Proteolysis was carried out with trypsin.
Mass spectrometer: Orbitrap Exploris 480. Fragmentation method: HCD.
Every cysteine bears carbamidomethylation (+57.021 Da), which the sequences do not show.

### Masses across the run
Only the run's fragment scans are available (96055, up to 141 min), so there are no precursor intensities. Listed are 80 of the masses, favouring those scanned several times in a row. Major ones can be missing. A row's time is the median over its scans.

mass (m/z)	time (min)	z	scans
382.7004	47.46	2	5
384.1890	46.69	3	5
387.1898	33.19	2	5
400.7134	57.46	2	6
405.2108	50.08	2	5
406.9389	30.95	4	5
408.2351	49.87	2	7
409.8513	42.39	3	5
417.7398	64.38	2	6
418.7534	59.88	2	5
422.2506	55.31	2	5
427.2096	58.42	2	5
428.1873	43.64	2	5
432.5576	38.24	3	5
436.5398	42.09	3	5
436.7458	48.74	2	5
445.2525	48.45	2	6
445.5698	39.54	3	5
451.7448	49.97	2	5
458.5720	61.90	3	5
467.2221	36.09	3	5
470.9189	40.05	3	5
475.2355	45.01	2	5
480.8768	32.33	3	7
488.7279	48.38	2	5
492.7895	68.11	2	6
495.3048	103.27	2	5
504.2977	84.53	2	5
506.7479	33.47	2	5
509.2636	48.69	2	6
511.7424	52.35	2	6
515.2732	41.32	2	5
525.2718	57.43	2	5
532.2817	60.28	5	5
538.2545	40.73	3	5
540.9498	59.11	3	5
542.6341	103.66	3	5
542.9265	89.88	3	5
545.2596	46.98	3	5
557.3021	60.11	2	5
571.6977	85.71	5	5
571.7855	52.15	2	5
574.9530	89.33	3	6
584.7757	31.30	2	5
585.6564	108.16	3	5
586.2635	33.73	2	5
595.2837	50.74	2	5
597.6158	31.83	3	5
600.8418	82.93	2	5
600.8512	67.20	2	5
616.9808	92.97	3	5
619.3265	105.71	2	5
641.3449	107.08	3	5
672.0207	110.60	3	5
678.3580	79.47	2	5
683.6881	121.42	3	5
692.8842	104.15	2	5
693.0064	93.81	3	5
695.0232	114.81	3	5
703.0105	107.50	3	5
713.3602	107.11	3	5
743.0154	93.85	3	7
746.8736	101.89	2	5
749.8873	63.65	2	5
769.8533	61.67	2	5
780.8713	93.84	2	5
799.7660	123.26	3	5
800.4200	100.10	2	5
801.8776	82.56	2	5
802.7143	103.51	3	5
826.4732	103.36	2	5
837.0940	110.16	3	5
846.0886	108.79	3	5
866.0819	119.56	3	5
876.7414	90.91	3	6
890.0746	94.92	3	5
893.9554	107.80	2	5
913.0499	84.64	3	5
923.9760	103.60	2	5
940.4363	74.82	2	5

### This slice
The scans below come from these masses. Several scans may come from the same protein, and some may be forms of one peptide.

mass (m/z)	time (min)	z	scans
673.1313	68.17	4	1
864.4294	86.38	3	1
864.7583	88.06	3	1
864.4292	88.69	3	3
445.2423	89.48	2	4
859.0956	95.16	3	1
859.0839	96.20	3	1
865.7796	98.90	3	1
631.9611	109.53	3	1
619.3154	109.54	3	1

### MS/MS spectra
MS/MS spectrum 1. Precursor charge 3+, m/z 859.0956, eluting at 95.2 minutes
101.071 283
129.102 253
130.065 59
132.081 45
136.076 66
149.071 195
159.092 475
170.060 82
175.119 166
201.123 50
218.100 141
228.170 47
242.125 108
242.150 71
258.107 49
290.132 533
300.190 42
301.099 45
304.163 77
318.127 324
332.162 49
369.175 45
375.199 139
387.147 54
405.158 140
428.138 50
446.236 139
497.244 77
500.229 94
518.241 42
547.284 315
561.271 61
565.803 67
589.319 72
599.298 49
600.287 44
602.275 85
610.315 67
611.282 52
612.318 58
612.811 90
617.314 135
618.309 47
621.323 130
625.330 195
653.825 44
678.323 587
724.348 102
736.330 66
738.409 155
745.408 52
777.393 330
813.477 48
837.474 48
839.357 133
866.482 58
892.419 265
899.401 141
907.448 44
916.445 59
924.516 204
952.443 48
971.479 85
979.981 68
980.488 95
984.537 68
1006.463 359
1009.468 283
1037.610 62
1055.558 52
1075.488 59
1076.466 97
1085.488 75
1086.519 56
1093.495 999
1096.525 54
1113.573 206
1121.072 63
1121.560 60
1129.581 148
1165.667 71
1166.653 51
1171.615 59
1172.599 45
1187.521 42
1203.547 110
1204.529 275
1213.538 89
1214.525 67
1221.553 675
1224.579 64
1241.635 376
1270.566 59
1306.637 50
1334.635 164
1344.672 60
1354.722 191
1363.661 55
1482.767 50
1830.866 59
Proposed peptide: WMSLVKPAAEQIQSNDVMTAAER
Confidence: firm
Fragment matches: y1 = 175.119, y2 = 304.163, y3 = 375.199, y4 = 446.236, y5 = 547.284, y6 = 678.323, y7 = 777.393, y8 = 892.419, y9 = 1006.463, y10 = 1093.495, y11 = 1221.553, y11++ = 611.282, y12 = 1334.635, y17 = 1830.866, y18++ = 979.981, y21++ = 1129.581, b2 = 318.127, b3 = 405.158, b4 = 518.241, b5 = 617.314, b6 = 745.408, b9 = 984.537, b10 = 1113.573, b11 = 1241.635, b11++ = 621.323, b12 = 1354.722, b13 = 1482.767, y10-H2O = 1075.488, y10-NH3 = 1076.466, y11-H2O = 1203.547, y11-NH3 = 1204.529, y11-H2O++ = 602.275, y18-NH3++ = 971.479, y21-NH3++ = 1121.072, b3-H2O = 387.147, b4-H2O = 500.229, b5-H2O = 599.298, b11-H2O++ = 612.318, b11-NH3++ = 612.811, a2 = 290.132, a5 = 589.319, int(SL) = 201.123, int(VK) = 228.170, int(QI) = 242.150, int(EQ) = 258.107, int(SLV) = 300.190, int(MSL) = 332.162, int(PAAE) = 369.175, imm(Q) = 101.071, imm(W) = 159.092, y18++ M+1 = 980.488
Probable second peptide in the scan: NAGEHNLYWQGPSLGLDYGGQGSR, charge 3, m/z 859.40; its peaks: y6 = 561.271, b8 = 899.401, y9 = 952.443, y10 = 1009.468, b10 = 1213.538, b11 = 1270.566, y13 = 1306.637, y14 = 1363.661

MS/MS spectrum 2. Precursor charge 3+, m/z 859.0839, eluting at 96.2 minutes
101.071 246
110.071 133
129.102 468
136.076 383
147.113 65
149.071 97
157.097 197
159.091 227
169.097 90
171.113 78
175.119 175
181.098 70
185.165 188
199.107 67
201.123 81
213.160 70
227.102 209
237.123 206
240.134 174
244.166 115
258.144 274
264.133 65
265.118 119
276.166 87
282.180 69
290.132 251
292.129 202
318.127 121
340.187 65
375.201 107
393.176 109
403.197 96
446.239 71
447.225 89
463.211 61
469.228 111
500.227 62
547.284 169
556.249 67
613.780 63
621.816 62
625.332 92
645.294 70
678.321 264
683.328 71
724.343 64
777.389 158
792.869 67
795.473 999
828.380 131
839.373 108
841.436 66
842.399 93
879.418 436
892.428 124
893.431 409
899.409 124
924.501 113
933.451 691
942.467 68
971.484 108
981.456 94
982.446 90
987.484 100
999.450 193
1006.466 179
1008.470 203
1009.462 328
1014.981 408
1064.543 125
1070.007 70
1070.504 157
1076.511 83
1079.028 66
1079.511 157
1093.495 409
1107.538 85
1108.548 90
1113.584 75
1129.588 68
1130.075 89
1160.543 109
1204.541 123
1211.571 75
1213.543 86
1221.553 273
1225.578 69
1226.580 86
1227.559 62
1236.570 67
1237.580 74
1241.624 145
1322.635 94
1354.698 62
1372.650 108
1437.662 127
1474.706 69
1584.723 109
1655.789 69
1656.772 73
The same precursor as scan 1. Recurring here: scan 1's y5, y6, y7, y8, y9, y10, y11 and y21++.
Proposed peptide: WMSLVKPAAEQIQSNDVMTAAER
Confidence: good
Fragment matches: y1 = 175.119, y3 = 375.201, y4 = 446.239, y5 = 547.284, y6 = 678.321, y7 = 777.389, y8 = 892.428, y9 = 1006.466, y10 = 1093.495, y11 = 1221.553, y21++ = 1129.588, b2 = 318.127, b10 = 1113.584, b11 = 1241.624, b12 = 1354.698, b18++ = 1014.981, y11-NH3 = 1204.541, y18-NH3++ = 971.484, b4-H2O = 500.227, a2 = 290.132, int(PAA) = 240.134, imm(Q) = 101.071, imm(W) = 159.091
Probable second peptide in the scan: GVTYQYPIAFDEEGKPTEFETR, charge 3, m/z 859.74; its peaks: b2 = 157.097, b3 = 258.144, y2 = 276.166, y7 = 879.418, y9 = 1064.543, y13 = 1584.723

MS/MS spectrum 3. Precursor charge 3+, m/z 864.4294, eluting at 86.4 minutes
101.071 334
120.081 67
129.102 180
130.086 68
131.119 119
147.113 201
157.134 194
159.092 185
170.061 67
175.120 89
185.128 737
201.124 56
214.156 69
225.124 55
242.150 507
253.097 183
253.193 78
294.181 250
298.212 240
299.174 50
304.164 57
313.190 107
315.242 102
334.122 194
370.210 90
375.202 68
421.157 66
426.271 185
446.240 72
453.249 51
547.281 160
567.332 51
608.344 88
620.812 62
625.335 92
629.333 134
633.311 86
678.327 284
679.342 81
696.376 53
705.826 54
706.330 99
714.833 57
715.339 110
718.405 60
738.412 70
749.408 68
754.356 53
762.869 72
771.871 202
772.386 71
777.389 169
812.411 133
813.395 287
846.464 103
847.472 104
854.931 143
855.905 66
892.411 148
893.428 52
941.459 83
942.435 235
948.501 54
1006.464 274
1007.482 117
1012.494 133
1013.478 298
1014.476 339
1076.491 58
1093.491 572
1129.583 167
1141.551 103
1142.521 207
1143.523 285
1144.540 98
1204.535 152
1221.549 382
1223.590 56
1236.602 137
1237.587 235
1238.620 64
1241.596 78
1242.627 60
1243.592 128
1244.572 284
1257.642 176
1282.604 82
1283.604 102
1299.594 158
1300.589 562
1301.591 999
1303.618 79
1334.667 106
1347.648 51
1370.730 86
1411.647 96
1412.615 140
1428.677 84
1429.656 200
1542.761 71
Against scan 1, this peptide measures about 16.00 Da heavier. Recurring here: that scan's y4, y5, y6, y7, y8, y9, y10 and y11. Moved by the same mass: scan 1's b2 to 334.122, b3 to 421.157, b5 to 633.311, b10 to 1129.583, b11 to 1257.642.
Proposed peptide: WM[+15.9949]SLVKPAAEQIQSNDVMTAAER
Confidence: firm
Fragment matches: y1 = 175.120, y2 = 304.164, y3 = 375.202, y4 = 446.240, y5 = 547.281, y6 = 678.327, y7 = 777.389, y8 = 892.411, y9 = 1006.464, y10 = 1093.491, y11 = 1221.549, y12 = 1334.667, b2 = 334.122, b3 = 421.157, b5 = 633.311, b10 = 1129.583, b11 = 1257.642, b11++ = 629.333, b12 = 1370.730, b21++ = 1144.540, y10-NH3 = 1076.491, y11-NH3 = 1204.535, b11-NH3++ = 620.812, b18-NH3++ = 1014.476, int(QIQ) = 370.210, imm(Q) = 101.071, imm(W) = 159.092
Probable second peptide in the scan: IALQGTEAEGM[+15.9949]SNLFK, charge 2, m/z 862.93; its peaks: y1 = 147.113, b2 = 185.128, y2 = 294.181, b3 = 298.212, b4 = 426.271, y5 = 608.344, y12 = 1299.594

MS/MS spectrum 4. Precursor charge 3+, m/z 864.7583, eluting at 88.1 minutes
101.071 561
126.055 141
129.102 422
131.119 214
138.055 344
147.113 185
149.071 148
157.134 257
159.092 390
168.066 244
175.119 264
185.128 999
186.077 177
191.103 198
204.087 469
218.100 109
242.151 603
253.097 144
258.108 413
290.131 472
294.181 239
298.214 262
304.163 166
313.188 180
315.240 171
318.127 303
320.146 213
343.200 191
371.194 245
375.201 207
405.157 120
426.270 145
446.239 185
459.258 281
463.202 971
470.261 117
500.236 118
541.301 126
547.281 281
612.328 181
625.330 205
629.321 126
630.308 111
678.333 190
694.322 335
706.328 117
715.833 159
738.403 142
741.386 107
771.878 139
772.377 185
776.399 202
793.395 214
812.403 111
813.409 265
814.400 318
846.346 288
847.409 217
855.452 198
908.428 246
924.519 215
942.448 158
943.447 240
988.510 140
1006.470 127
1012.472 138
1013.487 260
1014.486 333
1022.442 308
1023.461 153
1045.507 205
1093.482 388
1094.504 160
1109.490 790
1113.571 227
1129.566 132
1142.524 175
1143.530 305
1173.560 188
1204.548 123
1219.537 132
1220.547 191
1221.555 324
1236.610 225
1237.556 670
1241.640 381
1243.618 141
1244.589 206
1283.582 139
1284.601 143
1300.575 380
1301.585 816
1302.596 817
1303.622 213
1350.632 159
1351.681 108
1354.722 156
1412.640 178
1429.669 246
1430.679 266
Proposed peptide: WMSLVKPAAEQIQSNDVM[+15.9949]TAAER as its M+1 isotope
Confidence: firm
Fragment matches: y1 = 175.119, y2 = 304.163, y3 = 375.201, y4 = 446.239, y5 = 547.281, y6 = 694.322, y7 = 793.395, y8 = 908.428, y9 = 1022.442, y10 = 1109.490, y11 = 1237.556, y12 = 1350.632, b2 = 318.127, b3 = 405.157, b10 = 1113.571, b11 = 1241.640, b12 = 1354.722, y11-CH4SO = 1173.560, y11-H2O = 1219.537, b4-H2O = 500.236, b11-H2O++ = 612.328, b14-H2O++ = 776.399, b18-NH3++ = 1014.486, a2 = 290.131, int(EQI) = 371.194, imm(Q) = 101.071, imm(W) = 159.092, y11-H2O M+1 = 1220.547

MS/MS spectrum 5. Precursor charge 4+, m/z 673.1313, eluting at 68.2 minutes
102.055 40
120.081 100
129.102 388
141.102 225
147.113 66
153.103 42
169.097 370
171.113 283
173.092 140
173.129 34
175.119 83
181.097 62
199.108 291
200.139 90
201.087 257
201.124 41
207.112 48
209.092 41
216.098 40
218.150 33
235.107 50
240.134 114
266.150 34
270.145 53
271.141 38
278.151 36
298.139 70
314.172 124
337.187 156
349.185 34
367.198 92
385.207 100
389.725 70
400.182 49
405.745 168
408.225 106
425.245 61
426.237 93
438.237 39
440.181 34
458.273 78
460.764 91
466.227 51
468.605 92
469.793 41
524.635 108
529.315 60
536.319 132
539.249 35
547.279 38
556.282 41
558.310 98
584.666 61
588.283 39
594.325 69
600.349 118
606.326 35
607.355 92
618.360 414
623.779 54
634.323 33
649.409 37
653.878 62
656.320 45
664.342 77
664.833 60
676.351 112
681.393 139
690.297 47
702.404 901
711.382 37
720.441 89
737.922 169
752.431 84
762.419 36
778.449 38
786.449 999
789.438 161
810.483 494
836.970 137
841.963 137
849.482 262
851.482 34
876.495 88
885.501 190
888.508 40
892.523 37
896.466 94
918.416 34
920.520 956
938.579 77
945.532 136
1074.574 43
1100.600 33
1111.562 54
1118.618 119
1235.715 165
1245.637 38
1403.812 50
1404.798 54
Proposed peptide: AEIAKPAPAAPTPAPAPAEKPLAAPSVR
Confidence: firm
Fragment matches: y1 = 175.119, y4 = 458.273, y6 = 600.349, y8 = 810.483, y8++ = 405.745, y9 = 938.579, y9++ = 469.793, y12 = 1235.715, y12++ = 618.360, y13++ = 653.878, y14 = 1403.812, y14++ = 702.404, y14+++ = 468.605, y15++ = 737.922, y16++ = 786.449, y16+++ = 524.635, y17++ = 836.970, y18++ = 885.501, b2 = 201.087, b3 = 314.172, b4 = 385.207, b7 = 681.393, b8 = 778.449, b8++ = 389.725, b9 = 849.482, b9++ = 425.245, b10 = 920.520, b10++ = 460.764, b12 = 1118.618, y18-H2O++ = 876.495, b4-H2O = 367.198, b12-H2O = 1100.600, a2 = 173.092, a10 = 892.523, int(PA-CO) = 141.102, int(PA) = 169.097, int(PT-CO) = 171.113, int(PT-H2O) = 181.097, int(PT) = 199.108, int(AK) = 200.139, int(APA) = 240.134, int(PAP) = 266.150, int(APT) = 270.145, int(PAE) = 298.139, int(PAPA) = 337.187, int(PAPAA) = 408.225, int(PAEK) = 426.237, int(PAAPT) = 438.237, int(PAPAE) = 466.227, int(PAPAEK) = 594.325, imm(E) = 102.055

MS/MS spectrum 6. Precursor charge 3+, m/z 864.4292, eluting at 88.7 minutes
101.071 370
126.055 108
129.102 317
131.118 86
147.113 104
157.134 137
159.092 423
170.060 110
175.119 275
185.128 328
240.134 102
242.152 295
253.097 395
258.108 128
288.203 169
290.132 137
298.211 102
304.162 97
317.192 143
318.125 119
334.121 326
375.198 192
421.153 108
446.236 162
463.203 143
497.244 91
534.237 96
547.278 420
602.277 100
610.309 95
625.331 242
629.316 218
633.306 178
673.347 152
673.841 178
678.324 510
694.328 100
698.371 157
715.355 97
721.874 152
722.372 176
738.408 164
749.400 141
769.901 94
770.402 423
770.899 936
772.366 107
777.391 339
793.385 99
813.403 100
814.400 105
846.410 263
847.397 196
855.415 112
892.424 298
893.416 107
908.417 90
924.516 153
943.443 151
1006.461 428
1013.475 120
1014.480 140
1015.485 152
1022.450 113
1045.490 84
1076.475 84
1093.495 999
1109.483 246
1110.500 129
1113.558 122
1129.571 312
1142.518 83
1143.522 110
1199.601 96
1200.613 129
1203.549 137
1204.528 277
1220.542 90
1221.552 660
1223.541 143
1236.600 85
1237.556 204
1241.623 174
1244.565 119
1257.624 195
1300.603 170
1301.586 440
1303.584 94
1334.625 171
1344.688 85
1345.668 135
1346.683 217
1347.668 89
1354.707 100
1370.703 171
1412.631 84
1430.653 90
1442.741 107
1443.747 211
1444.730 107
Same precursor as scan 3, but 2 min later. Shared peaks include that scan's y4, y5, y6, y7, y8, y9, y10 and y11.
Proposed peptide: WM[+15.9949]SLVKPAAEQIQSNDVMTAAER
Confidence: firm
Fragment matches: y1 = 175.119, y2 = 304.162, y3 = 375.198, y4 = 446.236, y5 = 547.278, y6 = 678.324, y7 = 777.391, y8 = 892.424, y9 = 1006.461, y10 = 1093.495, y11 = 1221.552, y12 = 1334.625, b2 = 334.121, b3 = 421.153, b4 = 534.237, b5 = 633.306, b10 = 1129.571, b11 = 1257.624, b11++ = 629.316, b12 = 1370.703, y10-NH3 = 1076.475, y11-H2O = 1203.549, y11-NH3 = 1204.528, y11-H2O++ = 602.277, b18-NH3++ = 1014.480, int(PAA) = 240.134, imm(Q) = 101.071, imm(W) = 159.092

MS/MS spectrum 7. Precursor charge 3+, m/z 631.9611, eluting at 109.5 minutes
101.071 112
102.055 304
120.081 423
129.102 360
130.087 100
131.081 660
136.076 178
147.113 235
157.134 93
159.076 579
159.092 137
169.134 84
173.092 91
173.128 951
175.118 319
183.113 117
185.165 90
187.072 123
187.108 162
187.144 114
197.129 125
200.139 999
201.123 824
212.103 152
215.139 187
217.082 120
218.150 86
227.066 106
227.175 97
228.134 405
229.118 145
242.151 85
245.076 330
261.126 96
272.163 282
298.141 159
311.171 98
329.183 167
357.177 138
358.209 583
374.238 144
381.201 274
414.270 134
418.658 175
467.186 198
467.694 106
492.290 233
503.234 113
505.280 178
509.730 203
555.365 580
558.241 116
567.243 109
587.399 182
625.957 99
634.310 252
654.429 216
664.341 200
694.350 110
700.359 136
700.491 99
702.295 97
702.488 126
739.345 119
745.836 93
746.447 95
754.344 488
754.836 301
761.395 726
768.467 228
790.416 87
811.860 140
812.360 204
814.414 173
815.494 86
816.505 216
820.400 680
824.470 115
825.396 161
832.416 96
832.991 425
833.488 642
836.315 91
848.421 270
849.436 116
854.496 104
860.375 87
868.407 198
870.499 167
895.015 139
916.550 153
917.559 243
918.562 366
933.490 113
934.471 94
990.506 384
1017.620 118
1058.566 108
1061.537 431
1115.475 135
Proposed peptide: SALDPNAEPLSPGDFIGR and a calcium ion in place of two protons (+37.947 Da), position not fixed by the fragments
Confidence: good
Fragment matches: y1 = 175.118, y4 = 492.290, y6 = 664.341, y7 = 761.395, y7++ = 381.201, y8 = 848.421, y10 = 1058.566, y14++ = 754.344, y15++ = 811.860, y16++ = 868.407, b2 = 159.076, b3 = 272.163, b8 = 836.315, y14-NH3++ = 745.836, b11-H2O = 1115.475, a2 = 131.081, parent-H2O+++ = 625.957, imm(F) = 120.081, y15++ M+1 = 812.360

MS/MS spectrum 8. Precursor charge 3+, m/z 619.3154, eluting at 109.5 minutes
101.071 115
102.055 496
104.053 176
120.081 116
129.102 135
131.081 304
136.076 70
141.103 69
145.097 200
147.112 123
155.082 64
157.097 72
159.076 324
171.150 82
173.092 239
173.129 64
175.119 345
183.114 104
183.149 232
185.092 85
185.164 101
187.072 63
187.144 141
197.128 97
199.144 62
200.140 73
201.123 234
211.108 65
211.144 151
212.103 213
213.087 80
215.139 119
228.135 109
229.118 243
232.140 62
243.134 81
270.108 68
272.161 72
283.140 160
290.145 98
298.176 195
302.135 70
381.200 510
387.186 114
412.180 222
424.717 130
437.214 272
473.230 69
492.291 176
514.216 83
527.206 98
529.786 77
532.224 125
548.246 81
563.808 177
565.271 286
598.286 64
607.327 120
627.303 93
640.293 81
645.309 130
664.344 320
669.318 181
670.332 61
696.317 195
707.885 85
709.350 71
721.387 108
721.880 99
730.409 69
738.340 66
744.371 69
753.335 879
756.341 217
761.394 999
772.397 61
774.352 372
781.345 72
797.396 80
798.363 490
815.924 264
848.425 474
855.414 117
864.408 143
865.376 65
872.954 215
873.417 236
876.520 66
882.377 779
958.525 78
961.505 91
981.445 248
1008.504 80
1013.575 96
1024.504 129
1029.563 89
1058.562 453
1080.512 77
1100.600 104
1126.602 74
Against scan 7, the neutral mass is about 37.94 Da lighter. Shared peaks include scan 7's b3, y1, y4, y6, y7, y7++, y8 and y10. Moved by the same mass: scan 7's b8 to 798.363.
Proposed peptide: SALDPNAEPLSPGDFIGR
Confidence: good
Fragment matches: y1 = 175.119, y2 = 232.140, y4 = 492.291, y6 = 664.344, y7 = 761.394, y7++ = 381.200, y8 = 848.425, y8++ = 424.717, y9 = 961.505, y10 = 1058.562, y10++ = 529.786, b2 = 159.076, b3 = 272.161, b4 = 387.186, b6 = 598.286, b7 = 669.318, b8 = 798.363, b10 = 1008.504, y7-NH3 = 744.371, b8-NH3 = 781.345, a2 = 131.081, int(PGD) = 270.108, int(PNA) = 283.140, int(PLS) = 298.176, int(PNAE) = 412.180, imm(E) = 102.055, imm(F) = 120.081
Probable second peptide in the scan: TAETELEVVEGMQFDR, charge 3, m/z 618.62; its peaks: b2 = 173.092, y2 = 290.145, b3 = 302.135, y3 = 437.214, b5 = 532.224, y4 = 565.271, b6 = 645.309, y5 = 696.317, y6 = 753.335, b7 = 774.352, b8 = 873.417, y7 = 882.377, y8 = 981.445, y9 = 1080.512

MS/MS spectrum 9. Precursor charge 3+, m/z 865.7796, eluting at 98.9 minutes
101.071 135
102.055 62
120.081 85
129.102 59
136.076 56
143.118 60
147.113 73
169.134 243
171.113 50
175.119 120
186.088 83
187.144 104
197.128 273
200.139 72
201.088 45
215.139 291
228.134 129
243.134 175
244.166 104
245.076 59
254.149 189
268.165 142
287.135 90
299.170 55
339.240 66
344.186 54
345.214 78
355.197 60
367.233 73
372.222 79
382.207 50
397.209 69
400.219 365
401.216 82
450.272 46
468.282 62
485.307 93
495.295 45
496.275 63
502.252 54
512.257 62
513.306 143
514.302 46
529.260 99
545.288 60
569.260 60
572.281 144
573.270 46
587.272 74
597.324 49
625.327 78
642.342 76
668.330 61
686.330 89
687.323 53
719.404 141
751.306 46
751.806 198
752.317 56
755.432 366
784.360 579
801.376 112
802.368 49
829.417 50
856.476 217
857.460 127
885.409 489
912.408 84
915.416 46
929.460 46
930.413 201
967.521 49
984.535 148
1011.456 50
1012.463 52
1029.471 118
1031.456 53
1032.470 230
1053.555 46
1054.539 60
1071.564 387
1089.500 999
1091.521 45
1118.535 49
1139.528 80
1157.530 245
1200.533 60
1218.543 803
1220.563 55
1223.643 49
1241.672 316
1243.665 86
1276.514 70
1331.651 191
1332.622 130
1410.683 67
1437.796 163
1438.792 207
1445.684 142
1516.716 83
Proposed peptide: IETAGDVDEVQPVGISQTPIAETPK as its M+1 isotope
Confidence: firm
Fragment matches: y1 = 147.113, y2 = 244.166, y3 = 345.214, y5 = 545.288, y7 = 755.432, y8 = 856.476, y9 = 984.535, y10 = 1071.564, y12 = 1241.672, y14 = 1437.796, y14++ = 719.404, b2 = 243.134, b3 = 344.186, b6 = 587.272, b7 = 686.330, b8 = 801.376, b9 = 930.413, b10 = 1029.471, b11 = 1157.530, b14 = 1410.683, y1-H2O = 129.102, y9-NH3 = 967.521, y10-H2O = 1053.555, y10-NH3 = 1054.539, y12-H2O = 1223.643, b4-H2O = 397.209, b6-H2O = 569.260, b7-H2O = 668.330, b9-H2O = 912.408, b10-H2O = 1011.456, b11-H2O = 1139.528, a2 = 215.139, int(PVG) = 254.149, int(PVGI) = 367.233, int(QPVG) = 382.207, imm(Q) = 101.071, imm(E) = 102.055, b10-H2O M+1 = 1012.463, y14 M+1 = 1438.792

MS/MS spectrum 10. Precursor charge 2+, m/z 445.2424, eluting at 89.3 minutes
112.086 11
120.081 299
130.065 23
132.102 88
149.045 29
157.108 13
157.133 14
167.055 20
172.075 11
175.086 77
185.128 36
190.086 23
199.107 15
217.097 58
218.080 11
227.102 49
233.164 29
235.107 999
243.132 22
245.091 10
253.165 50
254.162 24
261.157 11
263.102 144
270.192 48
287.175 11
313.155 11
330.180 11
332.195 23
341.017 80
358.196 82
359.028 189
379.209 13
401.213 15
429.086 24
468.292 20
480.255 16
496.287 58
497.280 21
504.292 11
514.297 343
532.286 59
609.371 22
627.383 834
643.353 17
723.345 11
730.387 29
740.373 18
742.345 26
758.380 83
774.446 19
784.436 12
Proposed peptide: DFIRPEI
Confidence: firm
Fragment matches: y1 = 132.102, y3 = 358.196, y4 = 514.297, y5 = 627.383, y6 = 774.446, b2 = 263.102, b4 = 532.286, b6 = 758.380, y2-H2O = 243.132, y4-H2O = 496.287, y5-H2O = 609.371, b2-H2O = 245.091, b6-H2O = 740.373, a2 = 235.107, a4 = 504.292, a6 = 730.387, int(PE-CO) = 199.107, int(PE) = 227.102, int(FI-CO) = 233.164, int(RP) = 254.162, int(FI) = 261.157, int(IR) = 270.192, imm(R-NH3) = 112.086, imm(F) = 120.081

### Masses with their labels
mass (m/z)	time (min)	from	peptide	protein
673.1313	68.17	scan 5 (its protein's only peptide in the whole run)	AEIAKPAPAAPTPAPAPAEKPLAAPSVR	Dihydrolipoamide acetyltransferase component of pyruvate dehydrogenase complex (Q1M7J9) (rests on one peptide)
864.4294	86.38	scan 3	WM[+15.9949]SLVKPAAEQIQSNDVMTAAER	cynT
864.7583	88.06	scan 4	WMSLVKPAAEQIQSNDVM[+15.9949]TAAER as its M+1 isotope	cynT
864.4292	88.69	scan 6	WM[+15.9949]SLVKPAAEQIQSNDVMTAAER	cynT
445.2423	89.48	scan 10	DFIRPEI	cynT
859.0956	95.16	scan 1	WMSLVKPAAEQIQSNDVMTAAER	cynT
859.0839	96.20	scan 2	WMSLVKPAAEQIQSNDVMTAAER	cynT
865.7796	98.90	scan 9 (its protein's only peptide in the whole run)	IETAGDVDEVQPVGISQTPIAETPK as its M+1 isotope	Dihydrolipoamide acetyltransferase component of pyruvate dehydrogenase complex (Q1M7J9) (rests on one peptide)
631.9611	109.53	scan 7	SALDPNAEPLSPGDFIGR + a calcium ion in place of two protons (+37.947 Da) (site open)	cynT
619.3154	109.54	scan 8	SALDPNAEPLSPGDFIGR	cynT

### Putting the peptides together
- Scans 1, 2, 3, 4, 6, 7, 8 and 10: 3 peptides of Carbonic anhydrase (cynT, Q1MA39, Rhizobium johnstonii). These scans cover residues 113-153 and 207-213 of its 213 residues.
- Scans 5 and 9: 2 peptides of Dihydrolipoamide acetyltransferase component of pyruvate dehydrogenase complex (pRL100305, Q1M7J9, Rhizobium johnstonii). These scans cover residues 77-129 of its 409 residues.